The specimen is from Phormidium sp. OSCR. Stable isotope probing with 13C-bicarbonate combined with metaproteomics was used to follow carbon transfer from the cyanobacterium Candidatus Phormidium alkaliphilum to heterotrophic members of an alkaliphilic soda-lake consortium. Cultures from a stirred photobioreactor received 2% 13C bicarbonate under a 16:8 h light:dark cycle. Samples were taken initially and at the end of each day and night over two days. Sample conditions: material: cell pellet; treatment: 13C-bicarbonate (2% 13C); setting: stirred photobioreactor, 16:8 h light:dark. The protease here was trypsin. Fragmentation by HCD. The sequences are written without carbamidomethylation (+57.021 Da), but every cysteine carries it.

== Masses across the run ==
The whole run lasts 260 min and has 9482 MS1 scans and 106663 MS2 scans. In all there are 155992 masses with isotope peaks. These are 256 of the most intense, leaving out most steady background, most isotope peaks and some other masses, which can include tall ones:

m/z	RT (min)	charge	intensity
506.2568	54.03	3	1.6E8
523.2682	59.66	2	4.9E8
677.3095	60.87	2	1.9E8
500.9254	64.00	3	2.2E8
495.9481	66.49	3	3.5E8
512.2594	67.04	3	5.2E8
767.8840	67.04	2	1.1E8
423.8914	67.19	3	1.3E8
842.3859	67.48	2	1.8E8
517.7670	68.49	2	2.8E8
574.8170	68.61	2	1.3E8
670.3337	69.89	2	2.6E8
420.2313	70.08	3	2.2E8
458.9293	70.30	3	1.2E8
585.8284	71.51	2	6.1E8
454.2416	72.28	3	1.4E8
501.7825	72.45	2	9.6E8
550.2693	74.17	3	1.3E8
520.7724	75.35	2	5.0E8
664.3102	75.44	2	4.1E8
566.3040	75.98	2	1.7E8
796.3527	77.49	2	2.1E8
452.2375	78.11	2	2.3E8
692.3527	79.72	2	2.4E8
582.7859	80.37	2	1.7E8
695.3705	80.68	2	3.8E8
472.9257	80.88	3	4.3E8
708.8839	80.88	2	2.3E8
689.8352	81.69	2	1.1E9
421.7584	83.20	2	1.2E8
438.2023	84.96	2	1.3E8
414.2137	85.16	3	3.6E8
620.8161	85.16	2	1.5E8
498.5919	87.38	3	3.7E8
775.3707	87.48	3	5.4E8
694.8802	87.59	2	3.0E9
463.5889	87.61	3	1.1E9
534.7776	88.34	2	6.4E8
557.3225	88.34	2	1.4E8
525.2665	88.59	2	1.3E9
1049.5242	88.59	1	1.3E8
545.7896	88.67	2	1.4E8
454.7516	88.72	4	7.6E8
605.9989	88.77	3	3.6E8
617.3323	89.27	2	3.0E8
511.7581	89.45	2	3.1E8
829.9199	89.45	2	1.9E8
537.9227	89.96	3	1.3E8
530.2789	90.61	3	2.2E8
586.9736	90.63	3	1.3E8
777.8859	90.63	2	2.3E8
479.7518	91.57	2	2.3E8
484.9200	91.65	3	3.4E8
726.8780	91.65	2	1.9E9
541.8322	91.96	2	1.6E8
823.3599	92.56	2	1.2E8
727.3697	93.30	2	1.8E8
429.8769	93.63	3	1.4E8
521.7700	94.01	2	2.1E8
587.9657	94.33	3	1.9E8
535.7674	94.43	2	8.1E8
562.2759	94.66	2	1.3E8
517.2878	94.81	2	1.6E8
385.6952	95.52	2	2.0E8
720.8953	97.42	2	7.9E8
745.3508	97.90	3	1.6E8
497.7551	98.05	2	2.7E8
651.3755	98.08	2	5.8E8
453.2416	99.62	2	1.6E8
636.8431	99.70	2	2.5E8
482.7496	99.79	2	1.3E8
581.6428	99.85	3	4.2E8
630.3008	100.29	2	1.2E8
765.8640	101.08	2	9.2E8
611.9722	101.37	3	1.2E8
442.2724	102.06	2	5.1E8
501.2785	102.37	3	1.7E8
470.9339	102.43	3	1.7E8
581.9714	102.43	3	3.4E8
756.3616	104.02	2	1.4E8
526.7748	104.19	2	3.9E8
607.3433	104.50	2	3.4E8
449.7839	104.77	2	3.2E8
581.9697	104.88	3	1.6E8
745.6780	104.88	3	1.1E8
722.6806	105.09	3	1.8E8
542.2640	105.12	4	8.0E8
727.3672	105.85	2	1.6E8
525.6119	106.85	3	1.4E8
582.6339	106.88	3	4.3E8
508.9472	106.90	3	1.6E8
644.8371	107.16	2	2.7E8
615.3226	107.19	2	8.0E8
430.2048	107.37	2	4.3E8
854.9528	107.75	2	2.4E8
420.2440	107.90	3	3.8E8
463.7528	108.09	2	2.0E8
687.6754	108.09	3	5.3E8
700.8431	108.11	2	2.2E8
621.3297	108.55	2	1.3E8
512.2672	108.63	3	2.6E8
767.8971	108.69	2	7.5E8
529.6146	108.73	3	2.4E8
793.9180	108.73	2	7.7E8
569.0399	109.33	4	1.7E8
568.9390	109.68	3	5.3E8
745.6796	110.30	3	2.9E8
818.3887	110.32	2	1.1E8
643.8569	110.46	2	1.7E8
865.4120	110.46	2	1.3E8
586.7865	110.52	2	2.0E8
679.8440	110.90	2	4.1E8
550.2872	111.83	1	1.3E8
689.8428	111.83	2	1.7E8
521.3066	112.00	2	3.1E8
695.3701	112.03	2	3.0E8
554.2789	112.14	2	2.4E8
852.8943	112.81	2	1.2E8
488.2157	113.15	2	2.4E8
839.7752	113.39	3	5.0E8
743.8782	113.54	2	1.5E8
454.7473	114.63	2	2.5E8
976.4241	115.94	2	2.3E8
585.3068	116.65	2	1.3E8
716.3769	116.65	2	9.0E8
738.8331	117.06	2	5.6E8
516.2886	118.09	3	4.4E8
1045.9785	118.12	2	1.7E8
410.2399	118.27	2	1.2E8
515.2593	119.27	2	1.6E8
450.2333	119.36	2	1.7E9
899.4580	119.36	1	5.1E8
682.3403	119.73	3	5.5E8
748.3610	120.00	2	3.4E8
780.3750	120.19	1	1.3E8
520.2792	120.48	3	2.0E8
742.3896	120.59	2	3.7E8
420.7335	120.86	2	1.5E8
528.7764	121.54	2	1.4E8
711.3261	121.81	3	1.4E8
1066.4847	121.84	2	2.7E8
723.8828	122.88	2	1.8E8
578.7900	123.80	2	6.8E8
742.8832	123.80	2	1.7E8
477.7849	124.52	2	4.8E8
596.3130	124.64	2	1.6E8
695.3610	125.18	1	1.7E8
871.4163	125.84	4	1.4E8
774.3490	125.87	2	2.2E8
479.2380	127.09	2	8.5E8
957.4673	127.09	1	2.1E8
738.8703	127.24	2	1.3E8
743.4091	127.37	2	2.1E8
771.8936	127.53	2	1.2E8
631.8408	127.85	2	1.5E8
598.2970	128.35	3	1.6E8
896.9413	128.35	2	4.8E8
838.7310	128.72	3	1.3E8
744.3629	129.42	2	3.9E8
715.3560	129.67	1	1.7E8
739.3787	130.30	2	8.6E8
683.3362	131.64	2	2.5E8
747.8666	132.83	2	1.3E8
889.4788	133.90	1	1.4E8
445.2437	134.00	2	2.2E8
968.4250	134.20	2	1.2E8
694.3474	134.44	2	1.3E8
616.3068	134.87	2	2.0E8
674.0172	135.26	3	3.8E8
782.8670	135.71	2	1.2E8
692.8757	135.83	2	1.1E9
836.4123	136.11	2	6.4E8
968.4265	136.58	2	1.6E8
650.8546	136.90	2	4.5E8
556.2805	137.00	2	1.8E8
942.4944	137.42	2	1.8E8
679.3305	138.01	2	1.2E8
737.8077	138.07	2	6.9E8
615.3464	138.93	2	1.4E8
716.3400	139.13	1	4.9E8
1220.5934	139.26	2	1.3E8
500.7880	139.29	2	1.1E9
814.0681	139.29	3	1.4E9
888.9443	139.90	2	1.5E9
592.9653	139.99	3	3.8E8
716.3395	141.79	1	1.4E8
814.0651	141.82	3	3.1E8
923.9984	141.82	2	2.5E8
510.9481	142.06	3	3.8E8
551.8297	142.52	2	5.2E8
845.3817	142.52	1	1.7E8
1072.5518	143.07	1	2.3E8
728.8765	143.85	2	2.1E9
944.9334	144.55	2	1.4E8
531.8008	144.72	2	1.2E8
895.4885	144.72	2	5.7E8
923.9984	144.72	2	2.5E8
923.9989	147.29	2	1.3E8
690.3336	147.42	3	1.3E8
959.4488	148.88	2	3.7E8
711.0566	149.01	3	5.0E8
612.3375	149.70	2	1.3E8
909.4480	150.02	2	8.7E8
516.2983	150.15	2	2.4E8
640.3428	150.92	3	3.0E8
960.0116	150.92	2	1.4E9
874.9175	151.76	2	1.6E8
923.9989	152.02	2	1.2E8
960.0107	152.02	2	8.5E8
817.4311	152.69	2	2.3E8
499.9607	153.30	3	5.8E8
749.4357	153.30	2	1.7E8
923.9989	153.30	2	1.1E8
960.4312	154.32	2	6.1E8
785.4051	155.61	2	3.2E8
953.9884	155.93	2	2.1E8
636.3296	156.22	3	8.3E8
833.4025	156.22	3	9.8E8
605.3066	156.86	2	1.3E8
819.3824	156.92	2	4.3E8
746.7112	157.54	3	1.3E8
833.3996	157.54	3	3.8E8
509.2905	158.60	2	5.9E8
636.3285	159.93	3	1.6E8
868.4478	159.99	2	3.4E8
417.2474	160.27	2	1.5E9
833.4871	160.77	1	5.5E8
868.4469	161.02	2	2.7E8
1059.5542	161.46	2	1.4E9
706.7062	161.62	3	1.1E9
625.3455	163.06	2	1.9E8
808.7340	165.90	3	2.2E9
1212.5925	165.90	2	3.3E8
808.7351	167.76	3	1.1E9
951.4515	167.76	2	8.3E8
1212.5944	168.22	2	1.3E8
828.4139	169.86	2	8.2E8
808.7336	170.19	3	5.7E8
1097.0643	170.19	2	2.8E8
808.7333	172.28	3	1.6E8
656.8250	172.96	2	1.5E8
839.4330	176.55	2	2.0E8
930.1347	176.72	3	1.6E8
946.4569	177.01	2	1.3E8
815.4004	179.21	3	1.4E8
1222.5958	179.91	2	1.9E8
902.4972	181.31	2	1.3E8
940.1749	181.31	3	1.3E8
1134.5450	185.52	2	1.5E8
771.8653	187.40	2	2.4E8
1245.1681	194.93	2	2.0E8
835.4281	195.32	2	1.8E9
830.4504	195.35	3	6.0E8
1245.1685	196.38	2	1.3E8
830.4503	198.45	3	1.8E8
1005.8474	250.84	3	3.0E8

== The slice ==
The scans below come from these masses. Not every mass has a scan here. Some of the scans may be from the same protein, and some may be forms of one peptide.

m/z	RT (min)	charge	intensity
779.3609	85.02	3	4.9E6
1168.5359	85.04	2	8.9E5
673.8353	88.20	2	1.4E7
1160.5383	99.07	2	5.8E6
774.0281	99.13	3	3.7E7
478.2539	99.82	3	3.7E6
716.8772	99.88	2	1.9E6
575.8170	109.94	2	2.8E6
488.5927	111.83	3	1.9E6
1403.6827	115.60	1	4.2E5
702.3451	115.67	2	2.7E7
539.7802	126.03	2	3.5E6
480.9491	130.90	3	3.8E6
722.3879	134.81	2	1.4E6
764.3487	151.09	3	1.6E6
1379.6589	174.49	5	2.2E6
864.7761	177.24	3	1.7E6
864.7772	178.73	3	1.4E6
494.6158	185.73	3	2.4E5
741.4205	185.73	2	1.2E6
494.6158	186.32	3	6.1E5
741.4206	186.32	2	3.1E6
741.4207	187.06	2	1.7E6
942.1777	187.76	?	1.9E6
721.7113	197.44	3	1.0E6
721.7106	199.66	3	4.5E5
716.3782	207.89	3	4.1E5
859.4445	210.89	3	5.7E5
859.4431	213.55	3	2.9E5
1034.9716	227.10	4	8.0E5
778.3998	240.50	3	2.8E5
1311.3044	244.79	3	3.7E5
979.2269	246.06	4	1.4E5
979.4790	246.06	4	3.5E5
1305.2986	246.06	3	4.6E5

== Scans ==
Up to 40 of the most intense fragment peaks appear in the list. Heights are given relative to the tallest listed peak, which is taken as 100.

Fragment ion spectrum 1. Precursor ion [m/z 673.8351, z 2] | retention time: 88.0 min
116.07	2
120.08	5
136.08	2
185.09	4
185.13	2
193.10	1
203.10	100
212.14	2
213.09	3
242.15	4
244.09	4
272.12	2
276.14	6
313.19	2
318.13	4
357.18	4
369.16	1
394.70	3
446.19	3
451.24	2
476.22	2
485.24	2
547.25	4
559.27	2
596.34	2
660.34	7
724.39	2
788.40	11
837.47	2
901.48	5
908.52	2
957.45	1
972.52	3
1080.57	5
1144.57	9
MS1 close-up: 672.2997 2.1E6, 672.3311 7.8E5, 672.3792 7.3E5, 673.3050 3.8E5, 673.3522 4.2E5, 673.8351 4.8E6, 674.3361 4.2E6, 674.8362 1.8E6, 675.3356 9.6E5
Fragment annotation: no assignments
Top candidate: no confident match

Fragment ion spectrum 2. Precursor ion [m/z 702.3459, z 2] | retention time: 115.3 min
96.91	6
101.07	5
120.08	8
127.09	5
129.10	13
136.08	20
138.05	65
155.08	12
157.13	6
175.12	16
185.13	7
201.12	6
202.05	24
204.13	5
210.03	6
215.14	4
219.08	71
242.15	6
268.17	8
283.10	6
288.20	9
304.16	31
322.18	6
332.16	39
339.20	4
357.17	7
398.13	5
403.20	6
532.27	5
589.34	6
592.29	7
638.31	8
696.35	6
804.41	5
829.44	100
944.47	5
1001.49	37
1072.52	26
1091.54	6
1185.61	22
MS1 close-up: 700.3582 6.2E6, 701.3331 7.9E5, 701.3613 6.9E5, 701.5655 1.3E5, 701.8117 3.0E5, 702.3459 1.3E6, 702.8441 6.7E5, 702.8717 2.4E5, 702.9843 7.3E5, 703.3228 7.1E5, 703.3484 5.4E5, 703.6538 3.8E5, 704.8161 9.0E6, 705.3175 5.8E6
Fragment annotation: 175.12 (y1 +R); 304.16 (y2 +E); 532.27 (y4 +LD); 829.44 (y7 +PSI); 944.47 (y8 +D); 1001.49 (y9 +G); 1072.52 (y10 +A); 1185.61 (y11 +L); 219.08 (b2 +AM(+15.99)); 332.16 (b3 +L); 403.20 (b4 +A); 155.08 (b2-CH4SO); 268.17 (b3-CH4SO); 339.20 (b4-CH4SO); 157.13 (int. LA-CO); 185.13 (int. LA); 201.12 (int. SI); 242.15 (int. LAG); 357.17 (int. LAGD)
Top candidate: AM(+15.99)LAGDPSILDER [very high, 99%]

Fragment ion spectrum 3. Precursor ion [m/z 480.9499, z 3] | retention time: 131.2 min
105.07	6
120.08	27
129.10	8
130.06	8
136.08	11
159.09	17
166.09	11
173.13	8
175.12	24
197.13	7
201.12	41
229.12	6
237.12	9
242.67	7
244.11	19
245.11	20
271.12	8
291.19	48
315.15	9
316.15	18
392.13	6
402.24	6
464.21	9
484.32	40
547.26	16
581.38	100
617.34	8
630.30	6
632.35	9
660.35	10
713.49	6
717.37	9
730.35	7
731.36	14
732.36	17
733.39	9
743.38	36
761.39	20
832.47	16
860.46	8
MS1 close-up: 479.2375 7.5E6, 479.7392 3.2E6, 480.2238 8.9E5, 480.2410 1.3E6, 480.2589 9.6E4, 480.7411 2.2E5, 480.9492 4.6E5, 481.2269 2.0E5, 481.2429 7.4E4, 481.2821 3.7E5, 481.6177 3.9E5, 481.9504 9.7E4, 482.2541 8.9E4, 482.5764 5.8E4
Fragment annotation: 175.12 (y1 +R); 484.32 (y4 +PVL); 242.67 (y4^2); 581.38 (y5 +P); 291.19 (y5^2); 547.26 (b5); 660.35 (b6 +I); 761.39 (b7 +T); 860.46 (b8 +V); 743.38 (b7-H2O); 632.35 (a6); 832.47 (a8); 173.13 (int. TV-CO); 197.13 (int. VP); 201.12 (int. TV); 120.08 (immonium F)
Top candidate: FRDAGITVPPVLR [very high, 99%]

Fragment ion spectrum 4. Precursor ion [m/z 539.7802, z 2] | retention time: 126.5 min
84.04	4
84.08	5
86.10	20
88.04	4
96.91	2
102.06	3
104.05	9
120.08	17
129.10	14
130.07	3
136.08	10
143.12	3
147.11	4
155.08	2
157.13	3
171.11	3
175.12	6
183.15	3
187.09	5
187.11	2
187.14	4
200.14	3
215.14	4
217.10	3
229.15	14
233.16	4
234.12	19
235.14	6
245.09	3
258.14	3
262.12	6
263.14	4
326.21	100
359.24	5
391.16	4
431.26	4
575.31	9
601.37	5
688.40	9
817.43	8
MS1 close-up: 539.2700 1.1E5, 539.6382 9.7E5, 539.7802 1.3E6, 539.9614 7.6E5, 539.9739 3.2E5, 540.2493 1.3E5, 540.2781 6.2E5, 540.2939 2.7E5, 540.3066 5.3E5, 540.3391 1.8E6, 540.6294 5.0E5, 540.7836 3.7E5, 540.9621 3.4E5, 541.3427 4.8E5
Fragment annotation: 175.12 (y1 +R); 359.24 (y3 +AI); 575.31 (y5 +TD); 688.40 (y6 +I); 817.43 (y7 +E); 262.12 (b2 +NF); 391.16 (b3 +E); 245.09 (b2-NH3); 234.12 (a2); 84.04 (immonium E-H2O); 86.10 (immonium L/I); 88.04 (immonium D); 102.06 (immonium E); 120.08 (immonium F)
Top candidate: NFEITDAIR [very high, 99%]

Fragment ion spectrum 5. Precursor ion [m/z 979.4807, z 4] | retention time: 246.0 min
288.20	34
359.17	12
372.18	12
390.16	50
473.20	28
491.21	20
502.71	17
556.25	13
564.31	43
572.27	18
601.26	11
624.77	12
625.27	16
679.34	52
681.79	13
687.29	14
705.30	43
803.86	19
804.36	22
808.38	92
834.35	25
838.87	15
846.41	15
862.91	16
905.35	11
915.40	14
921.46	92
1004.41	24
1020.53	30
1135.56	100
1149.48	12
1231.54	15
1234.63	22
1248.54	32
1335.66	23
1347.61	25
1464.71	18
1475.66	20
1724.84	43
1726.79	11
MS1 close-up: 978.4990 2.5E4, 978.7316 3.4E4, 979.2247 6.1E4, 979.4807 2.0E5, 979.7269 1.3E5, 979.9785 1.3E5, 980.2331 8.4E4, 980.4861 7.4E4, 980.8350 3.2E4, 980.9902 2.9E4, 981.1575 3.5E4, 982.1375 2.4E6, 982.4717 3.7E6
Fragment annotation: 288.20 (y2 +IR); 564.31 (y4 +FE); 679.34 (y5 +D); 808.38 (y6 +E); 921.46 (y7 +L); 1020.53 (y8 +V); 1135.56 (y9 +D); 1234.63 (y10 +V); 1335.66 (y11 +T); 1464.71 (y12 +E); 1724.84 (y14 +PY); 862.91 (y14^2); 687.29 (b6); 834.35 (b7 +F); 1149.48 (b10 +SNN); 1248.54 (b11 +V); 1347.61 (b12 +V); 1475.66 (b13 +Q); 359.17 (int. VQM); 372.18 (int. NSLG); 390.16 (int. PYE); 491.21 (int. PYET); 705.30 (int. PYETVD)
Top candidate: LMPQCGFSNNVVQMLNSLGVPYETVDVLEDFEIR isolated at M+1 [high, 95%]

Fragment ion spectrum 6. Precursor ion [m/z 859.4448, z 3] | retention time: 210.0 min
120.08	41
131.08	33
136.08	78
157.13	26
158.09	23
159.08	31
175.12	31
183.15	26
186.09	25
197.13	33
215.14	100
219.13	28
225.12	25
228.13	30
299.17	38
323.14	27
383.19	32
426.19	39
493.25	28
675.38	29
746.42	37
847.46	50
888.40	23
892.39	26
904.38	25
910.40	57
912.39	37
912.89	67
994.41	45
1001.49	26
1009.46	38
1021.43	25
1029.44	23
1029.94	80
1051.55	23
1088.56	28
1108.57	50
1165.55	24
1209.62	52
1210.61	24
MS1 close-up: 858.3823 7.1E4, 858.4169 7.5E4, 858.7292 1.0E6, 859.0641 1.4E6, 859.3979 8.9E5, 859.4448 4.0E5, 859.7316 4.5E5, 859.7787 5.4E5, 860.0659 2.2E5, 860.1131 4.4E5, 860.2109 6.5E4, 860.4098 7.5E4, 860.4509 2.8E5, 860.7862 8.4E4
Fragment annotation: 175.12 (y1 +R); 675.38 (y6); 746.42 (y7 +A); 847.46 (y8 +T); 1051.55 (y10 +GF); 1108.57 (y11 +G); 1209.62 (y12 +T); 1088.56 (y20^2); 158.09 (y1-NH3); 225.12 (b2-H2O); 383.19 (b4-H2O); 215.14 (a2); 120.08 (immonium F)
Top candidate: EIGTPIIMHDFLTGGFTANTTLAR [high, 90%]

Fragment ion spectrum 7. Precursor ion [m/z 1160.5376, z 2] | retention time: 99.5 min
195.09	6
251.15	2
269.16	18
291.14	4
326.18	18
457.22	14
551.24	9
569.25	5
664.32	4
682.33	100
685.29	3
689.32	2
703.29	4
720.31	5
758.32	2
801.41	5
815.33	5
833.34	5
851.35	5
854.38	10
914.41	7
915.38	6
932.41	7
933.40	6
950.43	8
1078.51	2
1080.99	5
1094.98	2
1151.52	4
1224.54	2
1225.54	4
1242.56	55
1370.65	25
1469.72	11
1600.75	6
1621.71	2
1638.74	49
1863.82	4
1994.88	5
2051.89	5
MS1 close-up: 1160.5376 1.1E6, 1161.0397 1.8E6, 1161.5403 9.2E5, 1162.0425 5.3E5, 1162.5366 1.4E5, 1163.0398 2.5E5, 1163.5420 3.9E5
Fragment annotation: 269.16 (y2 +HL); 326.18 (y3 +G); 457.22 (y4 +M); 682.33 (y6 +PQ); 854.38 (y8 +GD); 1242.56 (y11 +PYQ); 1370.65 (y12 +K); 1469.72 (y13 +V); 1600.75 (y14 +M); 720.31 (b7); 851.35 (b8 +M); 950.43 (b9 +V); 1078.51 (b10 +K); 1638.74 (b15); 1863.82 (b17 +PQ); 932.41 (b17^2); 1994.88 (b18 +M); 2051.89 (b19 +G); 1094.98 (b20^2 +H); 251.15 (y2-H2O); 1224.54 (y11-H2O); 1225.54 (y11-NH3); 703.29 (b7-NH3); 833.34 (b8-H2O); 933.40 (b9-NH3); 1621.71 (b15-NH3); 1151.52 (prec-H2O^2); 195.09 (int. GH); 551.24 (int. PQMGH)
Top candidate: TTSTSNQMVKPYQGDPQMGHL [very high, 99%]

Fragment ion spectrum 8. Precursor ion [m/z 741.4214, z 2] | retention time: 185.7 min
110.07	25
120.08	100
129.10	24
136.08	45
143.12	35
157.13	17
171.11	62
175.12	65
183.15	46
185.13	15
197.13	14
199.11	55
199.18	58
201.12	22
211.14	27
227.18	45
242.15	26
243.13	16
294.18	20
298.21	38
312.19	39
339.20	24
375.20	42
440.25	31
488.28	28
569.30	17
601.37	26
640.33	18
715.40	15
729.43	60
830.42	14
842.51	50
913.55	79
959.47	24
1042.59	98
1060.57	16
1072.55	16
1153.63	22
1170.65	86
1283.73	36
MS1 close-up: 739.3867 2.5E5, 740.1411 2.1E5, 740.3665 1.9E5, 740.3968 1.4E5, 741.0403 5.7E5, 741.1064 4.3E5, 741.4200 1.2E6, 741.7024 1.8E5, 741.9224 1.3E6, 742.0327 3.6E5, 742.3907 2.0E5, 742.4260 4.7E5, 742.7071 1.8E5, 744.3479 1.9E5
Fragment annotation: 175.12 (y1 +R); 375.20 (y3 +AE); 488.28 (y4 +I); 601.37 (y5 +I); 729.43 (y6 +Q); 842.51 (y7 +I); 913.55 (y8 +A); 1042.59 (y9 +E); 1170.65 (y10 +Q); 1283.73 (y11 +I); 199.11 (b2 +TP); 312.19 (b3 +I); 440.25 (b4 +Q); 640.33 (b6 +EA); 294.18 (b3-H2O); 171.11 (a2); 157.13 (int. AI-CO); 183.15 (int. PI-CO); 185.13 (int. AI); 199.18 (int. II-CO); 211.14 (int. PI); 227.18 (int. II); 242.15 (int. IQ); 298.21 (int. IIA); 339.20 (int. PIQ)
Top candidate: TPIQEAIQIIAER [very high, 99%]

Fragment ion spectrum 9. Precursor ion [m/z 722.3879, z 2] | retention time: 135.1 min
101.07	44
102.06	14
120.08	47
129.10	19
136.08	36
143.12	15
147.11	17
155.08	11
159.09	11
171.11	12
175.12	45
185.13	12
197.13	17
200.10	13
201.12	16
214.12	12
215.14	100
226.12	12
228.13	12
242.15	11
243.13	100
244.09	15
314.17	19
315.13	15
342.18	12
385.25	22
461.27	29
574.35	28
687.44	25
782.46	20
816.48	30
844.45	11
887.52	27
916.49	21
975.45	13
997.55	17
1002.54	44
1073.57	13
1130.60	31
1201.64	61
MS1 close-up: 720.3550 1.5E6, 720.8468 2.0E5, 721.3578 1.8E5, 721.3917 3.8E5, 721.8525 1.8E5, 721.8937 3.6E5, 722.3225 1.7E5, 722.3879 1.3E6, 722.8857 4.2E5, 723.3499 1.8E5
Fragment annotation: no assignments
Top candidate: unidentified

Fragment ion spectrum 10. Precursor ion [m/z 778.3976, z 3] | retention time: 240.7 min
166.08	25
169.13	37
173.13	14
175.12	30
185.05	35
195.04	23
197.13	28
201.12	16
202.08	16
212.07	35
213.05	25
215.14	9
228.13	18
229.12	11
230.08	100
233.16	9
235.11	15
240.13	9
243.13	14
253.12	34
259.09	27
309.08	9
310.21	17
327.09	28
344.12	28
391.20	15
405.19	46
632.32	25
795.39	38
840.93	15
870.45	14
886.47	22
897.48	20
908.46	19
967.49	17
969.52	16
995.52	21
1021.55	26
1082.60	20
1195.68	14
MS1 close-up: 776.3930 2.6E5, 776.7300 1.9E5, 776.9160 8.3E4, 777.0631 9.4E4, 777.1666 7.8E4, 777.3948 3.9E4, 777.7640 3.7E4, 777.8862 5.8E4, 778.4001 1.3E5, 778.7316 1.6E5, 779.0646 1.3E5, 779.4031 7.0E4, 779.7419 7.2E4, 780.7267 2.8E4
Fragment annotation: 405.19 (y3 +KEE); 632.32 (y5 +NL); 795.39 (y6 +Y); 908.46 (y7 +L); 1021.55 (y8 +L); 840.93 (y13^2); 897.48 (y14^2 +L); 995.52 (y16^2 +PV); 230.08 (b2 +DN); 344.12 (b3 +N); 259.09 (y2-H2O); 212.07 (b2-H2O); 213.05 (b2-NH3); 327.09 (b3-NH3); 202.08 (a2); 169.13 (int. PV-CO); 197.13 (int. PV); 228.13 (int. NL); 310.21 (int. PVL); 391.20 (int. LYN)
Top candidate: DNNPVLFFEHVLLYNLKEE [very high, 99%]

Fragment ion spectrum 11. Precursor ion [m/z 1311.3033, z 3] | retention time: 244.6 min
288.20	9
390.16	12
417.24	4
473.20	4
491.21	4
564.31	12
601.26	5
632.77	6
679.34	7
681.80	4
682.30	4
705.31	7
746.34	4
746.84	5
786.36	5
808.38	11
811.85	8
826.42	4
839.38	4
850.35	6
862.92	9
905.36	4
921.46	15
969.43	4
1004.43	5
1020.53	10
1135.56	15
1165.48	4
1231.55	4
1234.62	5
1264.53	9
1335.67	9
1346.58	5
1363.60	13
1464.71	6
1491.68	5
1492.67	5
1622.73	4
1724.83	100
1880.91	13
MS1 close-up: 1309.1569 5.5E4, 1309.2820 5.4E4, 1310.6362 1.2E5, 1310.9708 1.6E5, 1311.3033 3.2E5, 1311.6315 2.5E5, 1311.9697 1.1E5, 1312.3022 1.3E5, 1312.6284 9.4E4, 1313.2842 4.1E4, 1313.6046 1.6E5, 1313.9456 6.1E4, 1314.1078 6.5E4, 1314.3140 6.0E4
Fragment annotation: 288.20 (y2 +IR); 417.24 (y3 +E); 564.31 (y4 +F); 679.34 (y5 +D); 808.38 (y6 +E); 921.46 (y7 +L); 1020.53 (y8 +V); 1135.56 (y9 +D); 1234.62 (y10 +V); 1335.67 (y11 +T); 1464.71 (y12 +E); 1724.83 (y14 +PY); 862.92 (y14^2); 1880.91 (y16 +GV); 850.35 (b7); 1165.48 (b10 +SNN); 1264.53 (b11 +V); 1363.60 (b12 +V); 1491.68 (b13 +Q); 1346.58 (b12-NH3); 390.16 (int. PYE); 491.21 (int. PYET); 705.31 (int. PYETVD); 1492.67 (b13 13C)
Top candidate: LM(+15.99)PQCGFSNNVVQMLNSLGVPYETVDVLEDFEIR isolated at M+2 [high, 95%]

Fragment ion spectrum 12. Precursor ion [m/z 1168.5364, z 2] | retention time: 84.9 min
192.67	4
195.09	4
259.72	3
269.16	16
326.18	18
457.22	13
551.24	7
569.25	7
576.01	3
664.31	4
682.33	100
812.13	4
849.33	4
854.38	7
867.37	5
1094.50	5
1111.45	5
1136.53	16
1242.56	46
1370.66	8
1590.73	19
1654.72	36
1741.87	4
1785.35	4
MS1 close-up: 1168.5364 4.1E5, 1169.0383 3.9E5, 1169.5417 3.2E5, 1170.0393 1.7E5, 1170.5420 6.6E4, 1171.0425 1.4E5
Relative to scan 7, the neutral mass is about 16.00 Da heavier. Shared peaks include scan 7's y2, y3, y4, y6, y8, y11 and y12. Shifted by that mass: scan 7's b10 to 1094.50, b15 to 1654.72.
Fragment annotation: 269.16 (y2 +HL); 326.18 (y3 +G); 457.22 (y4 +M); 682.33 (y6 +PQ); 854.38 (y8 +GD); 1242.56 (y11 +PYQ); 1370.66 (y12 +K); 1094.50 (b10); 1654.72 (b15); 849.33 (b8-H2O); 1590.73 (b15-CH4SO); 1136.53 (prec-CH4SO^2); 195.09 (int. GH); 551.24 (int. PQMGH)
Top candidate: TTSTSNQM(+15.99)VKPYQGDPQMGHL [high, 90%]

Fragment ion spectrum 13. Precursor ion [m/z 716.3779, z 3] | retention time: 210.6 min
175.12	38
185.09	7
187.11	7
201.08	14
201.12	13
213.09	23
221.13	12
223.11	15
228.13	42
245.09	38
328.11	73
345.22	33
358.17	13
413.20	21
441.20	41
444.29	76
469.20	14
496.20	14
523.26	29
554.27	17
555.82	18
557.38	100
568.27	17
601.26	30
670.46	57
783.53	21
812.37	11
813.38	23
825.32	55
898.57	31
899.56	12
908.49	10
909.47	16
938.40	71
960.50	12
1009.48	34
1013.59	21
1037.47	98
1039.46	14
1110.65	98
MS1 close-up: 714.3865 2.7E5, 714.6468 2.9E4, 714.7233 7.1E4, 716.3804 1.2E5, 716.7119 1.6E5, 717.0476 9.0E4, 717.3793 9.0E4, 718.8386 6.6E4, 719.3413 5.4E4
Fragment annotation: 175.12 (y1 +R); 444.29 (y4 +GLV); 557.38 (y5 +L); 670.46 (y6 +I); 898.57 (y8 +DL); 1013.59 (y9 +D); 1110.65 (y10 +P); 555.82 (y10^2); 825.32 (b7); 938.40 (b8 +L); 1037.47 (b9 +V); 223.11 (a2); 1009.48 (a9); 185.09 (int. PD-CO); 213.09 (int. PD); 328.11 (int. PDD); 441.20 (int. PDDL)
Top candidate: SYMDRGDLVPDDLILGLVR [very high, 99%]

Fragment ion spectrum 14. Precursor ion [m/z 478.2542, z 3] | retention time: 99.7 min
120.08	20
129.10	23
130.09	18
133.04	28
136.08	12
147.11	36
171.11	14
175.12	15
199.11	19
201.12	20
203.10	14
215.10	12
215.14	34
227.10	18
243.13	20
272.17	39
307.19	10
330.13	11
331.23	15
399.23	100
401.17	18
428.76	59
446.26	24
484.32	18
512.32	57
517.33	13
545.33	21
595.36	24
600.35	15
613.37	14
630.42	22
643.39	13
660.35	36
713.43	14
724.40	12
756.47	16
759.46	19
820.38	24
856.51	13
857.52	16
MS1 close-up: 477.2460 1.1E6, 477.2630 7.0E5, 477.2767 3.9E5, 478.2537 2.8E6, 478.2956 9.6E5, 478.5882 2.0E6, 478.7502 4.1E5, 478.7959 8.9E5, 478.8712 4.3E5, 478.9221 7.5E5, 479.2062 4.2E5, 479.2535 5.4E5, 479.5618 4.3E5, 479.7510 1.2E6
Fragment annotation: 147.11 (y1 +K); 331.23 (y3 +AI); 446.26 (y4 +D); 545.33 (y5 +V); 660.35 (y6 +D); 820.38 (y7 +C); 399.23 (b3 +RIE); 512.32 (b4 +I); 613.37 (b5 +T); 307.19 (b5^2); 129.10 (y1-H2O); 130.09 (y1-NH3); 595.36 (b5-H2O); 484.32 (a4); 215.10 (int. DV); 215.14 (int. IT); 243.13 (int. IE); 330.13 (int. DVD); 401.17 (int. DVDA); 133.04 (immonium C(cam))
Top candidate: RIEITCDVDAIK [very high, 99%]

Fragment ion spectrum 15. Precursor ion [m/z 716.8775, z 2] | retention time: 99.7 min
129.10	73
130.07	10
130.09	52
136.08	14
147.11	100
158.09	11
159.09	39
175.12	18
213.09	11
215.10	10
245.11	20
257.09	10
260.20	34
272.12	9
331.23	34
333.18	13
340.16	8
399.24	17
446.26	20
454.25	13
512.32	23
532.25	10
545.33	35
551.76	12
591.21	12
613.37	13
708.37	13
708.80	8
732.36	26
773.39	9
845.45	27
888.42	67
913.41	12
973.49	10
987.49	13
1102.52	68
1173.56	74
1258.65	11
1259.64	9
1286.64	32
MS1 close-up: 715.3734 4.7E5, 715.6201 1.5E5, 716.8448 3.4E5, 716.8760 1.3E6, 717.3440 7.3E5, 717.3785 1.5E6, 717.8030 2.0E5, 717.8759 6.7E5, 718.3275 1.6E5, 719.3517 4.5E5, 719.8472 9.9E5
The same neutral mass as scan 14, at another charge and at about the same time. The peaks in common include that scan's b3, b4, b5, y1, y3, y4 and y5.
Fragment annotation: 147.11 (y1 +K); 260.20 (y2 +I); 331.23 (y3 +A); 446.26 (y4 +D); 545.33 (y5 +V); 399.24 (b3 +RIE); 512.32 (b4 +I); 613.37 (b5 +T); 773.39 (b6 +C); 888.42 (b7 +D); 987.49 (b8 +V); 1102.52 (b9 +D); 551.76 (b9^2); 1173.56 (b10 +A); 1286.64 (b11 +I); 129.10 (y1-H2O); 130.09 (y1-NH3); 1258.65 (a11); 708.37 (prec-NH3^2); 215.10 (int. DV)
Top candidate: RIEITCDVDAIK [very high, 99%]

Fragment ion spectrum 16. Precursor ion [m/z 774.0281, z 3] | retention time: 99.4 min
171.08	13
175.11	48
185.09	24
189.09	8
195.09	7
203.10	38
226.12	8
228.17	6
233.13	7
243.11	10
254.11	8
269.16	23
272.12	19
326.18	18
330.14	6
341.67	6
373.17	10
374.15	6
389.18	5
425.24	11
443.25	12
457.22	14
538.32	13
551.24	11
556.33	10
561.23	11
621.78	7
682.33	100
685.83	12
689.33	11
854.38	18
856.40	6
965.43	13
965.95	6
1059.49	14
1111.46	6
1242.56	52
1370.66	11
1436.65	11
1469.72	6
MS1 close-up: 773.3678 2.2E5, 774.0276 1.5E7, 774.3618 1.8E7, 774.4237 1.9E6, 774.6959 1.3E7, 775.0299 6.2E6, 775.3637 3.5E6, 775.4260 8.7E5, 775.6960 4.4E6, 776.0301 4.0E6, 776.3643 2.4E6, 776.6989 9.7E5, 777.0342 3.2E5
The same neutral mass as scan 7, in a different charge state and at about the same time. Shared peaks include that scan's y2, y3, y4, y6, y8, y11, y12 and y13.
Fragment annotation: 269.16 (y2 +HL); 326.18 (y3 +G); 457.22 (y4 +M); 682.33 (y6 +PQ); 341.67 (y6^2); 854.38 (y8 +GD); 1242.56 (y11 +PYQ); 621.78 (y11^2); 1370.66 (y12 +K); 685.83 (y12^2); 1469.72 (y13 +V); 1059.49 (y19^2); 203.10 (b2 +TT); 856.40 (y15-NH3^2); 185.09 (b2-H2O); 272.12 (b3-H2O); 373.17 (b4-H2O); 175.11 (a2); 171.08 (int. TS-H2O); 189.09 (int. TS); 195.09 (int. GH); 226.12 (int. PQ); 228.17 (int. VK); 243.11 (int. NQ); 330.14 (int. SNQ); 374.15 (int. NQM); 389.18 (int. PYQ); 551.24 (int. PQMGH); 561.23 (int. PYQGD)
Top candidate: TTSTSNQMVKPYQGDPQMGHL [high, 90%]

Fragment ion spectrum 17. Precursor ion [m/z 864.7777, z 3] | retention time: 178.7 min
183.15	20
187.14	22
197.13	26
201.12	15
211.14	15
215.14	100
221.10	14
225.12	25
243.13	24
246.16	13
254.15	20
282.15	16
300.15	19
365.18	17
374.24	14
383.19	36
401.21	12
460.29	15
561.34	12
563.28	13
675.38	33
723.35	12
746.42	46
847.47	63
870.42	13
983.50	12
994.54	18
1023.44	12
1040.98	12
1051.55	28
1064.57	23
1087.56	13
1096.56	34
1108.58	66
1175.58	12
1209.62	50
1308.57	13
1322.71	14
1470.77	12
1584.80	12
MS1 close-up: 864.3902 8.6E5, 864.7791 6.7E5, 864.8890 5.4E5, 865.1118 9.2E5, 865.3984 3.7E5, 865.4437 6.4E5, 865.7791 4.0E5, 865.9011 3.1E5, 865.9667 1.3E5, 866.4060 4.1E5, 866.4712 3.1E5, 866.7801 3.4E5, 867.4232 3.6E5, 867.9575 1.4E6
Against scan 6, this peptide measures about 16.00 Da heavier. Shared peaks include that scan's y6, y7, y8, y10, y11 and y12. Shifted by that mass, divided by the ion's charge: scan 6's y20^2 to 1096.56.
Fragment annotation: 246.16 (y2 +AR); 460.29 (y4 +TL); 561.34 (y5 +T); 675.38 (y6 +N); 746.42 (y7 +A); 847.47 (y8 +T); 994.54 (y9 +F); 1051.55 (y10 +G); 1108.58 (y11 +G); 1209.62 (y12 +T); 1322.71 (y13 +L); 1584.80 (y15 +DF); 1096.56 (y20^2); 1175.58 (y22^2 +GT); 243.13 (b2 +EI); 300.15 (b3 +G); 401.21 (b4 +T); 1064.57 (y20-CH4SO^2); 1087.56 (y20-H2O^2); 225.12 (b2-H2O); 282.15 (b3-H2O); 383.19 (b4-H2O); 215.14 (a2); 183.15 (int. PI-CO); 211.14 (int. PI); 723.35 (int. PIIM(+15.99)HD)
Top candidate: EIGTPIIM(+15.99)HDFLTGGFTANTTLAR [high, 95%]

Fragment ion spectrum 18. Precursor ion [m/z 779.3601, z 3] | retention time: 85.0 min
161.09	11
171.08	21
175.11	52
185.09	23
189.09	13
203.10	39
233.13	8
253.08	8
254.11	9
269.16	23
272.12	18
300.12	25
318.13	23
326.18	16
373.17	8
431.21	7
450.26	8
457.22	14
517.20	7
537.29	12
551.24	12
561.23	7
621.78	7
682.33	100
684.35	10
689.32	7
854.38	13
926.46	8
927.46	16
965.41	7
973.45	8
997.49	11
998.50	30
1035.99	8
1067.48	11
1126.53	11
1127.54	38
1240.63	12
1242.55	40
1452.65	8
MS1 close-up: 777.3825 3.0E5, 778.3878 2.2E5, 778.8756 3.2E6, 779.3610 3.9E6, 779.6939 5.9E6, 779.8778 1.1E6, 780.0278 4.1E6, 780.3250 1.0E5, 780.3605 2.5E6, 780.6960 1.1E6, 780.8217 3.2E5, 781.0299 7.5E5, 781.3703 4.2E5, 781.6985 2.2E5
The same neutral mass as scan 12, in a different charge state and at about the same time. Shared peaks include scan 12's y2, y3, y4, y6, y8 and y11.
Fragment annotation: 269.16 (y2 +HL); 326.18 (y3 +G); 457.22 (y4 +M); 682.33 (y6 +PQ); 854.38 (y8 +GD); 1242.55 (y11 +PYQ); 621.78 (y11^2); 973.45 (y17^2); 1067.48 (y19^2 +ST); 203.10 (b2 +TT); 965.41 (y9-NH3); 185.09 (b2-H2O); 272.12 (b3-H2O); 373.17 (b4-H2O); 175.11 (a2); 161.09 (int. TS-CO); 171.08 (int. TS-H2O); 189.09 (int. TS); 551.24 (int. PQMGH); 561.23 (int. PYQGD)
Top candidate: TTSTSNQM(+15.99)VKPYQGDPQMGHL [high, 90%]

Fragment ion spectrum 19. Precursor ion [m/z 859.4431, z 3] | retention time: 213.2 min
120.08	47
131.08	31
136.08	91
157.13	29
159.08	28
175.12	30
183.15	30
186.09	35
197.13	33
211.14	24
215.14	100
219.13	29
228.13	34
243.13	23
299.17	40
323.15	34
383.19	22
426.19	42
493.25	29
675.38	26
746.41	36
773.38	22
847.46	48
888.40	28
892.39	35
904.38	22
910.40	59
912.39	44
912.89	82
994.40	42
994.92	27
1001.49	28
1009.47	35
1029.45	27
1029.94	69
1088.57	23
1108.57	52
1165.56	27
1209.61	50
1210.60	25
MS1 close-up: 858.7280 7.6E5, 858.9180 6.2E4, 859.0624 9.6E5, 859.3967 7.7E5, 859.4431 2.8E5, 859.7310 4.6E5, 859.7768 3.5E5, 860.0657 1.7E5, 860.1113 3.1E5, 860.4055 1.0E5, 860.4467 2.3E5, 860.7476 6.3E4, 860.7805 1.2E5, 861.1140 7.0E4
Same precursor as scan 6, but 3 min later. Shared peaks include that scan's y1, y6, y7, y8, y11, y12 and y20^2.
Fragment annotation: 175.12 (y1 +R); 675.38 (y6); 746.41 (y7 +A); 847.46 (y8 +T); 1108.57 (y11 +GGF); 1209.61 (y12 +T); 1088.57 (y20^2); 243.13 (b2 +EI); 383.19 (b4-H2O); 215.14 (a2); 120.08 (immonium F)
Top candidate: EIGTPIIMHDFLTGGFTANTTLAR [high, 90%]

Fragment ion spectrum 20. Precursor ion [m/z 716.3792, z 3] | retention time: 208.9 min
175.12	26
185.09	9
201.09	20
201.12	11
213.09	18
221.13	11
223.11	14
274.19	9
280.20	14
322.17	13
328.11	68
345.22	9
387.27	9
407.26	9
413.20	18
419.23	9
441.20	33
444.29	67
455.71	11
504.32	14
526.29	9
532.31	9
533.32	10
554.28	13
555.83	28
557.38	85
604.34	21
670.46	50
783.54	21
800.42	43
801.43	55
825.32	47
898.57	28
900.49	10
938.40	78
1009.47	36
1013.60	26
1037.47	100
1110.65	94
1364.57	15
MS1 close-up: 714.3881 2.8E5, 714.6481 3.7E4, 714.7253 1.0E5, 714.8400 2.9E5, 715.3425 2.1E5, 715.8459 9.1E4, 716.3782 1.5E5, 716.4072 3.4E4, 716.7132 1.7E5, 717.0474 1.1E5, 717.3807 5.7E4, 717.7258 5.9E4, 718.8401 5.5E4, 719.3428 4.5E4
Same precursor as scan 13, but 2 min earlier. Shared peaks include that scan's y1, y4, y5, y6, y8, y9, y10 and y10^2.
Fragment annotation: 175.12 (y1 +R); 274.19 (y2 +V); 387.27 (y3 +L); 444.29 (y4 +G); 557.38 (y5 +L); 670.46 (y6 +I); 783.54 (y7 +L); 898.57 (y8 +D); 1013.60 (y9 +D); 1110.65 (y10 +P); 555.83 (y10^2); 825.32 (b7); 938.40 (b8 +L); 1037.47 (b9 +V); 1364.57 (b12 +PDD); 223.11 (a2); 1009.47 (a9); 185.09 (int. PD-CO); 213.09 (int. PD); 328.11 (int. PDD); 441.20 (int. PDDL); 554.28 (int. PDDLI)
Top candidate: SYMDRGDLVPDDLILGLVR [very high, 99%]

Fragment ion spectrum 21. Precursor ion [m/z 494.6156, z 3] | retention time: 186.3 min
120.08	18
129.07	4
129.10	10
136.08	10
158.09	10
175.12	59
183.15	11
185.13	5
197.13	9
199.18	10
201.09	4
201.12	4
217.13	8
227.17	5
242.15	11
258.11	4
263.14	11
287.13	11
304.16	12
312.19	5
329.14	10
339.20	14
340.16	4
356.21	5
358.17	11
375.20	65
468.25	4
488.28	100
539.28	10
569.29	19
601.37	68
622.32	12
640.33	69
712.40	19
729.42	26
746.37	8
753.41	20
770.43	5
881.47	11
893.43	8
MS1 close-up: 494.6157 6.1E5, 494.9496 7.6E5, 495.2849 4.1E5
Same neutral mass as scan 8, in a different charge state. The peaks in common include scan 8's b3, b6, y1, y3, y4, y5 and y6.
Fragment annotation: 175.12 (y1 +R); 304.16 (y2 +E); 375.20 (y3 +A); 488.28 (y4 +I); 601.37 (y5 +I); 729.42 (y6 +Q); 312.19 (b3 +TPI); 569.29 (b5 +QE); 640.33 (b6 +A); 753.41 (b7 +I); 881.47 (b8 +Q); 158.09 (y1-NH3); 287.13 (y2-NH3); 358.17 (y3-NH3); 712.40 (y6-NH3); 356.21 (y6-H2O^2); 622.32 (b6-H2O); 185.13 (int. AI); 199.18 (int. II-CO); 201.09 (int. EA); 227.17 (int. II); 242.15 (int. IQ); 258.11 (int. QE); 329.14 (int. QEA); 339.20 (int. PIQ); 468.25 (int. PIQE); 539.28 (int. PIQEA)
Top candidate: TPIQEAIQIIAER [very high, 99%]

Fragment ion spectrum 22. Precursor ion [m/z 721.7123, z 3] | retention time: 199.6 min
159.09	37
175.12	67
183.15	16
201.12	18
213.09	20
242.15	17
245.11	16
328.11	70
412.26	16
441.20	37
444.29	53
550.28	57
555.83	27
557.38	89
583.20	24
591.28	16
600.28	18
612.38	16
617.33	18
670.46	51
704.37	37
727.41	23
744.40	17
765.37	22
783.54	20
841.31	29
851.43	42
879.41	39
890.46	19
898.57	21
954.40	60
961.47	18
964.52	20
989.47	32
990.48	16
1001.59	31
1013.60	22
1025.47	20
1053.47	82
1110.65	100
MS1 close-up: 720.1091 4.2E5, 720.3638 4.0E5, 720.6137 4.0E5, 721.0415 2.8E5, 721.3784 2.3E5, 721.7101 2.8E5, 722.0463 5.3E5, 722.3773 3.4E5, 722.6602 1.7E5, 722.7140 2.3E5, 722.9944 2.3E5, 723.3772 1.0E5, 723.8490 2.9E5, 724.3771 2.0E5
Relative to scan 20, this peptide measures about 16.00 Da heavier. The peaks in common include scan 20's y4, y5, y6, y7, y8, y9, y10 and y10^2. Moved by the same mass: that scan's b7 to 841.31, b8 to 954.40, b9 to 1053.47.
Fragment annotation: 175.12 (y1 +R); 444.29 (y4 +GLV); 557.38 (y5 +L); 670.46 (y6 +I); 783.54 (y7 +L); 898.57 (y8 +D); 1013.60 (y9 +D); 1110.65 (y10 +P); 555.83 (y10^2); 841.31 (b7); 954.40 (b8 +L); 1053.47 (b9 +V); 989.47 (b9-CH4SO); 1025.47 (a9); 213.09 (int. PD); 328.11 (int. PDD); 441.20 (int. PDDL)
Top candidate: SYM(+15.99)DRGDLVPDDLILGLVR [very high, 99%]

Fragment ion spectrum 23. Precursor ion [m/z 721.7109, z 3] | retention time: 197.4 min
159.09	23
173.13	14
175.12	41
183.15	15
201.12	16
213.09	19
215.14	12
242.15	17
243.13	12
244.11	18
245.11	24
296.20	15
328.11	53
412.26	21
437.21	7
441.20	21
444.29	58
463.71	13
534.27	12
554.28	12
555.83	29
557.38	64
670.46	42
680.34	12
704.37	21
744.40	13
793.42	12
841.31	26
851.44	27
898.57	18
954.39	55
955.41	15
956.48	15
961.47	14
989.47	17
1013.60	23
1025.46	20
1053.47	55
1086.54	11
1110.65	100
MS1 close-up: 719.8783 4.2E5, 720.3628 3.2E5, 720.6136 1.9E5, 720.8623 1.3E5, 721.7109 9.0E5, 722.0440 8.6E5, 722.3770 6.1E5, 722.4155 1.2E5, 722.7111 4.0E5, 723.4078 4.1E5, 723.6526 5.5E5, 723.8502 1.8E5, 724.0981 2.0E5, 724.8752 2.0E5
Same precursor as scan 22, but 2 min earlier. The peaks in common include that scan's y1, y4, y5, y6, y8, y9, y10 and y10^2.
Fragment annotation: 175.12 (y1 +R); 444.29 (y4 +GLV); 557.38 (y5 +L); 670.46 (y6 +I); 898.57 (y8 +DL); 1013.60 (y9 +D); 1110.65 (y10 +P); 555.83 (y10^2); 841.31 (b7); 954.39 (b8 +L); 1053.47 (b9 +V); 989.47 (b9-CH4SO); 213.09 (int. PD); 328.11 (int. PDD); 441.20 (int. PDDL); 554.28 (int. PDDLI)
Top candidate: SYM(+15.99)DRGDLVPDDLILGLVR [very high, 99%]

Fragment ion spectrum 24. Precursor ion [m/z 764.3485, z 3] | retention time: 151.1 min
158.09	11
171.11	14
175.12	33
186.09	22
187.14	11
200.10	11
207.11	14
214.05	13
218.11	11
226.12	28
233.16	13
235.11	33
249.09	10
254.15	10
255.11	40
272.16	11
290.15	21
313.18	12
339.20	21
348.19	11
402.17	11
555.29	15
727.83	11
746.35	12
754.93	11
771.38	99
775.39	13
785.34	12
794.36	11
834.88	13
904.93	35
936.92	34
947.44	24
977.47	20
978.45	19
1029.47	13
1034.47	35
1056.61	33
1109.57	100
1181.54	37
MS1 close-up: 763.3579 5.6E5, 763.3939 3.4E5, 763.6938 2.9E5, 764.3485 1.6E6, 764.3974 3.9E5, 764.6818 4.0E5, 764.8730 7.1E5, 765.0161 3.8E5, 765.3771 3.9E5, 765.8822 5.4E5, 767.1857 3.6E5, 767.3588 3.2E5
Fragment annotation: 175.12 (y1 +R); 290.15 (y2 +D); 794.36 (y6); 727.83 (y11^2); 785.34 (y12^2 +D); 834.88 (y13^2 +V); 171.11 (b2 +GI); 272.16 (b3 +T); 936.92 (b16^2); 158.09 (y1-NH3); 254.15 (b3-H2O)
Top candidate: GITM(+15.99)GFVDLM(+15.99)REDFVEEDR [very high, 99%]

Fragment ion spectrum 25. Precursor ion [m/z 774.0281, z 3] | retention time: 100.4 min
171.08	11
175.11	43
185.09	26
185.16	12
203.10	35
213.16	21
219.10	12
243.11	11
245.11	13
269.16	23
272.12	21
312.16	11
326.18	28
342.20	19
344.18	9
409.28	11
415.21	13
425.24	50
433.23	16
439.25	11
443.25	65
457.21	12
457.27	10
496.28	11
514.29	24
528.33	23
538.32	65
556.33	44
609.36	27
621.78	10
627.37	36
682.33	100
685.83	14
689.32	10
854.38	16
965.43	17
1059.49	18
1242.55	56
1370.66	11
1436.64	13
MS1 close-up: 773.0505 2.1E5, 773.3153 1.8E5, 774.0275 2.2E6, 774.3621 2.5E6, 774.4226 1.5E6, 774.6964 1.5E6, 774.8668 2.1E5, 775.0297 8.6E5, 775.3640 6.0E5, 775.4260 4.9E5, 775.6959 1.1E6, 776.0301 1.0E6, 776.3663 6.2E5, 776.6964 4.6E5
The same precursor as scan 16. Shared peaks include that scan's y3, y6, y8, y11, y11^2, y12, y12^2 and y19^2.
Fragment annotation: 269.16 (y2 +HL); 326.18 (y3 +G); 682.33 (y6 +PQM); 854.38 (y8 +GD); 1242.55 (y11 +PYQ); 621.78 (y11^2); 1370.66 (y12 +K); 685.83 (y12^2); 1059.49 (y19^2); 203.10 (b2 +TT); 185.09 (b2-H2O); 272.12 (b3-H2O); 175.11 (a2); 243.11 (int. NQ)
Top candidate: TTSTSNQMVKPYQGDPQMGHL [high, 90%]

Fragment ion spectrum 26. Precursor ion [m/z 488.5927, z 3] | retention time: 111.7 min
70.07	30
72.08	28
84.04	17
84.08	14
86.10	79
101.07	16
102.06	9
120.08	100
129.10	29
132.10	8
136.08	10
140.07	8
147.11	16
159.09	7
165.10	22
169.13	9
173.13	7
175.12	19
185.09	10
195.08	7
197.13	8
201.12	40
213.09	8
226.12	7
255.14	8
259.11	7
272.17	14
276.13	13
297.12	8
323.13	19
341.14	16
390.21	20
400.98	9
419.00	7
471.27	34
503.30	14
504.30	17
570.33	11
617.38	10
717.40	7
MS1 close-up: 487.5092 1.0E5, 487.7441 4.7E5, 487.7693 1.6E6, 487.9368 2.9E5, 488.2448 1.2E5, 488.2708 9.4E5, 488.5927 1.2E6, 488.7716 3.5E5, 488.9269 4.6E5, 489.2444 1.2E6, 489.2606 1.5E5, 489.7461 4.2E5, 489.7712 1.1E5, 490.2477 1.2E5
Fragment annotation: 175.12 (y1 +R); 272.17 (y2 +P); 471.27 (y4 +AQ); 570.33 (y5 +V); 717.40 (y6 +F); 276.13 (b2 +FQ); 255.14 (y2-NH3); 259.11 (b2-NH3); 226.12 (int. QP); 70.07 (immonium P); 72.08 (immonium V); 84.04 (immonium Q-NH3); 84.08 (immonium K-NH3); 86.10 (immonium L/I); 101.07 (immonium Q); 120.08 (immonium F)
Top candidate: FQLDKDFVAQPR [very high, 99%]

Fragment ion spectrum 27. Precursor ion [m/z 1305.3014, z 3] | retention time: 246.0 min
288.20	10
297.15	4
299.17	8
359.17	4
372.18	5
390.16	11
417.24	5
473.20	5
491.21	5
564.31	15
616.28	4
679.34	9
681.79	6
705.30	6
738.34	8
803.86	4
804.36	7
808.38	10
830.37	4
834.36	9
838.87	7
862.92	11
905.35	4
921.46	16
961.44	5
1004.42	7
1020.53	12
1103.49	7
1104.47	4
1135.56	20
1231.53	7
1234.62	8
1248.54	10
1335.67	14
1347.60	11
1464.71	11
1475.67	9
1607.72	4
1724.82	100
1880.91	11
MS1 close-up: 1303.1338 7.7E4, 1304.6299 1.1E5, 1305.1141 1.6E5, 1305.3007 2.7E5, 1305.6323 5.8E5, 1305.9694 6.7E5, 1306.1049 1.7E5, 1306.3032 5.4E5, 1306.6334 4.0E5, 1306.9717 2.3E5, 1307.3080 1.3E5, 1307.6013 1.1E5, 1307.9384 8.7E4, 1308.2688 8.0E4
Fragment annotation: 288.20 (y2 +IR); 417.24 (y3 +E); 564.31 (y4 +F); 679.34 (y5 +D); 808.38 (y6 +E); 921.46 (y7 +L); 1020.53 (y8 +V); 1135.56 (y9 +D); 1234.62 (y10 +V); 1335.67 (y11 +T); 1464.71 (y12 +E); 1724.82 (y14 +PY); 862.92 (y14^2); 1880.91 (y16 +GV); 834.36 (b7); 1248.54 (b11); 1347.60 (b12 +V); 1475.67 (b13 +Q); 359.17 (int. VQM); 372.18 (int. NSLG); 390.16 (int. PYE); 491.21 (int. PYET); 705.30 (int. PYETVD)
Top candidate: LMPQCGFSNNVVQMLNSLGVPYETVDVLEDFEIR [very high, 99%]

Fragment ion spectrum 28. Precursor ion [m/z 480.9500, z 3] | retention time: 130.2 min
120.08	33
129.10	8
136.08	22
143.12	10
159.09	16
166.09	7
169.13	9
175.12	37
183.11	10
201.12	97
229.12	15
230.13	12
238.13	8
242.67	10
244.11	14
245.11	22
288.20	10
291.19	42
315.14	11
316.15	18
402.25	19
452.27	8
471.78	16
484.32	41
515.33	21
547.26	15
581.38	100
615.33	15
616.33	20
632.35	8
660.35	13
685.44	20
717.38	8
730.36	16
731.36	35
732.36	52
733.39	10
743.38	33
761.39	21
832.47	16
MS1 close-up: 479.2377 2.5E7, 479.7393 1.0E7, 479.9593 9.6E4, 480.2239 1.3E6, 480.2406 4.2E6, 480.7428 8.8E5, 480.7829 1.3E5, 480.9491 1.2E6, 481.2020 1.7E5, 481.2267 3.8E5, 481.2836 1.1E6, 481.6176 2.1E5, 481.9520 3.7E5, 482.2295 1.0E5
The same precursor as scan 3. The peaks in common include scan 3's b5, b6, b7, y1, y4, y4^2, y5 and y5^2.
Fragment annotation: 175.12 (y1 +R); 288.20 (y2 +L); 484.32 (y4 +PV); 242.67 (y4^2); 581.38 (y5 +P); 291.19 (y5^2); 547.26 (b5); 660.35 (b6 +I); 761.39 (b7 +T); 743.38 (b7-H2O); 632.35 (a6); 120.08 (immonium F)
Top candidate: FRDAGITVPPVLR [very high, 99%]

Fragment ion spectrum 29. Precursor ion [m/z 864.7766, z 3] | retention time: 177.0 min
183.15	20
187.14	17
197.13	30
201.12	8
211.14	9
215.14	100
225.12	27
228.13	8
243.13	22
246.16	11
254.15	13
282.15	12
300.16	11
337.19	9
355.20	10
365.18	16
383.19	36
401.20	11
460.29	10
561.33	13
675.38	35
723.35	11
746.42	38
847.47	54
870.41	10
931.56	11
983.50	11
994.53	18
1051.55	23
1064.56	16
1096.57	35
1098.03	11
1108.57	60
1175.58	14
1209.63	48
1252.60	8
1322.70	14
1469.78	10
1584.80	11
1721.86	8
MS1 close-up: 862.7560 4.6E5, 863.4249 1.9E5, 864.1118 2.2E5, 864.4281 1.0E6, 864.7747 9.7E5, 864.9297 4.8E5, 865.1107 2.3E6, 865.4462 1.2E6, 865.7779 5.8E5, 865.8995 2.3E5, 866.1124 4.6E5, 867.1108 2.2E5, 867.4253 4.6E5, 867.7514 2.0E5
The same precursor as scan 17, but 2 min earlier. The peaks in common include scan 17's y8, y9, y10, y11, y12, y13, y15 and y20^2.
Fragment annotation: 246.16 (y2 +AR); 460.29 (y4 +TL); 561.33 (y5 +T); 675.38 (y6 +N); 746.42 (y7 +A); 847.47 (y8 +T); 994.53 (y9 +F); 1051.55 (y10 +G); 1108.57 (y11 +G); 1209.63 (y12 +T); 1322.70 (y13 +L); 1469.78 (y14 +F); 1584.80 (y15 +D); 1721.86 (y16 +H); 1096.57 (y20^2); 243.13 (b2 +EI); 300.16 (b3 +G); 401.20 (b4 +T); 1064.56 (y20-CH4SO^2); 225.12 (b2-H2O); 282.15 (b3-H2O); 383.19 (b4-H2O); 1252.60 (b11-H2O); 215.14 (a2); 183.15 (int. PI-CO); 211.14 (int. PI); 723.35 (int. PIIM(+15.99)HD)
Top candidate: EIGTPIIM(+15.99)HDFLTGGFTANTTLAR [very high, 98%]

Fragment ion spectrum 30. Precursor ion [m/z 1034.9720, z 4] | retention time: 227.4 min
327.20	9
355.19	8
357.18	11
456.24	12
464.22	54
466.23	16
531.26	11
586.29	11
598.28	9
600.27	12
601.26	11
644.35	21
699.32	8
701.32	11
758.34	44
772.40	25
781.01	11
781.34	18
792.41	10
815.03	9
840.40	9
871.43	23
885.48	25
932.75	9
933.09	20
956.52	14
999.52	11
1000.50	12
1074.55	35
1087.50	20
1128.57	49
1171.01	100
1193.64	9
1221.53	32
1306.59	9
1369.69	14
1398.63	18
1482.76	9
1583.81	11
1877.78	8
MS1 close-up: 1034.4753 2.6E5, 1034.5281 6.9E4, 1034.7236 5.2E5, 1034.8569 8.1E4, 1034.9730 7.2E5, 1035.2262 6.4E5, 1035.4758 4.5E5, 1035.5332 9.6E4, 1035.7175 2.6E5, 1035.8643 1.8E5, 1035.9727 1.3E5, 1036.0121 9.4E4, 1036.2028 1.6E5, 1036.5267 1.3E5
Fragment annotation: no assignments
Top candidate: unknown

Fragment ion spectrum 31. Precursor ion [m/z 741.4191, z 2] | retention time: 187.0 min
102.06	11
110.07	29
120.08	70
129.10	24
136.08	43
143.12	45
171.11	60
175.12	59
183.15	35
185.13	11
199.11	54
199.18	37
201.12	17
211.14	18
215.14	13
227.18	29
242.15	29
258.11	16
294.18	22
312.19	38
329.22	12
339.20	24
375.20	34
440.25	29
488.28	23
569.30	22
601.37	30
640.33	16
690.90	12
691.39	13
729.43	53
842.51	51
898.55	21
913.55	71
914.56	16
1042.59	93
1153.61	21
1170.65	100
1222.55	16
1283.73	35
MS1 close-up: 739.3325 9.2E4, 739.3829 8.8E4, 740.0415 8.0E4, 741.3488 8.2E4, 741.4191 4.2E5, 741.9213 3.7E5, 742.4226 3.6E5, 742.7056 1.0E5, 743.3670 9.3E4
Same neutral mass as scan 21, at another charge. Shared peaks include scan 21's b3, b5, b6, y1, y3, y4, y5 and y6.
Fragment annotation: 175.12 (y1 +R); 375.20 (y3 +AE); 488.28 (y4 +I); 601.37 (y5 +I); 729.43 (y6 +Q); 842.51 (y7 +I); 913.55 (y8 +A); 1042.59 (y9 +E); 1170.65 (y10 +Q); 1283.73 (y11 +I); 690.90 (y12^2 +P); 199.11 (b2 +TP); 312.19 (b3 +I); 440.25 (b4 +Q); 569.30 (b5 +E); 640.33 (b6 +A); 294.18 (b3-H2O); 171.11 (a2); 183.15 (int. PI-CO); 185.13 (int. AI); 199.18 (int. II-CO); 211.14 (int. PI); 227.18 (int. II); 242.15 (int. IQ); 258.11 (int. QE); 339.20 (int. PIQ); 102.06 (immonium E); 691.39 (y12^2 13C)
Top candidate: TPIQEAIQIIAER [very high, 99%]

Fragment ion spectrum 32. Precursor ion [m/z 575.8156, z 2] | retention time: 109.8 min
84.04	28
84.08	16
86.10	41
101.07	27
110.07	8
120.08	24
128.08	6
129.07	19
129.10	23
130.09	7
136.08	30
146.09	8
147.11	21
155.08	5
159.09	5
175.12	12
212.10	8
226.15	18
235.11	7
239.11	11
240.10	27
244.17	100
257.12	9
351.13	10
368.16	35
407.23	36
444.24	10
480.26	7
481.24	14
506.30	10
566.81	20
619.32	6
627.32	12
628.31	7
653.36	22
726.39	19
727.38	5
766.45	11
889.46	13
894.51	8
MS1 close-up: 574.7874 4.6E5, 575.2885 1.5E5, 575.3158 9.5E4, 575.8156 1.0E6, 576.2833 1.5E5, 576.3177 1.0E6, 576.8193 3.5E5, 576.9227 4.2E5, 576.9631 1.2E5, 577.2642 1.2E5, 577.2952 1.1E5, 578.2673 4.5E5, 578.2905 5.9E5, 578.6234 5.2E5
Fragment annotation: 147.11 (y1 +K); 244.17 (y2 +P); 407.23 (y3 +Y); 506.30 (y4 +V); 653.36 (y5 +F); 766.45 (y6 +L); 894.51 (y7 +Q); 257.12 (b2 +QQ); 129.10 (y1-H2O); 130.09 (y1-NH3); 226.15 (y2-H2O); 239.11 (b2-H2O); 240.10 (b2-NH3); 368.16 (b3-NH3); 480.26 (b4-H2O); 481.24 (b4-NH3); 627.32 (b5-H2O); 628.31 (b5-NH3); 726.39 (b6-H2O); 889.46 (b7-H2O); 101.07 (a1); 566.81 (prec-H2O^2); 84.04 (immonium Q-NH3); 84.08 (immonium K-NH3); 86.10 (immonium L/I); 120.08 (immonium F); 136.08 (immonium Y)
Top candidate: QQQLFVYPK [very high, 99%]

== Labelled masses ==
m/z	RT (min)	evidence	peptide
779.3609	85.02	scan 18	TTSTSNQM(+15.99)VKPYQGDPQMGHL
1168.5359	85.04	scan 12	TTSTSNQM(+15.99)VKPYQGDPQMGHL
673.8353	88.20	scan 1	no label
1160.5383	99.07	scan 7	TTSTSNQMVKPYQGDPQMGHL
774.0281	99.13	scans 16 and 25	TTSTSNQMVKPYQGDPQMGHL
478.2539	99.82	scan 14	RIEITCDVDAIK
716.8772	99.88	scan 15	RIEITCDVDAIK
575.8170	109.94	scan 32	QQQLFVYPK
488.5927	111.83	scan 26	FQLDKDFVAQPR
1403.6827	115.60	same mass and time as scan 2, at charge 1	AM(+15.99)LAGDPSILDER
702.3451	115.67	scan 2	AM(+15.99)LAGDPSILDER
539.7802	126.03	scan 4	NFEITDAIR
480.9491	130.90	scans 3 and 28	FRDAGITVPPVLR
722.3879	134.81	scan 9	no label
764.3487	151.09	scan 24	GITM(+15.99)GFVDLM(+15.99)REDFVEEDR
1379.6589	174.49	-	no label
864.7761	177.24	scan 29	EIGTPIIM(+15.99)HDFLTGGFTANTTLAR
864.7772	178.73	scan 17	EIGTPIIM(+15.99)HDFLTGGFTANTTLAR
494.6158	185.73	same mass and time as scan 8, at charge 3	TPIQEAIQIIAER
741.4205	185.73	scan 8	TPIQEAIQIIAER
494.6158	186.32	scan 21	TPIQEAIQIIAER
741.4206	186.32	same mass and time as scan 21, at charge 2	TPIQEAIQIIAER
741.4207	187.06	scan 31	TPIQEAIQIIAER
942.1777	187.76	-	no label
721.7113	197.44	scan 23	SYM(+15.99)DRGDLVPDDLILGLVR
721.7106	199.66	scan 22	SYM(+15.99)DRGDLVPDDLILGLVR
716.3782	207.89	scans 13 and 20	SYMDRGDLVPDDLILGLVR
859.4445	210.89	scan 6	EIGTPIIMHDFLTGGFTANTTLAR
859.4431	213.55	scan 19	EIGTPIIMHDFLTGGFTANTTLAR
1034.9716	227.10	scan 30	no label
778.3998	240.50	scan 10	DNNPVLFFEHVLLYNLKEE
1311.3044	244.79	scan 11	LM(+15.99)PQCGFSNNVVQMLNSLGVPYETVDVLEDFEIR isolated at M+2
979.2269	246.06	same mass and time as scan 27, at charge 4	LMPQCGFSNNVVQMLNSLGVPYETVDVLEDFEIR
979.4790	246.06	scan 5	LMPQCGFSNNVVQMLNSLGVPYETVDVLEDFEIR isolated at M+1
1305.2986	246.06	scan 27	LMPQCGFSNNVVQMLNSLGVPYETVDVLEDFEIR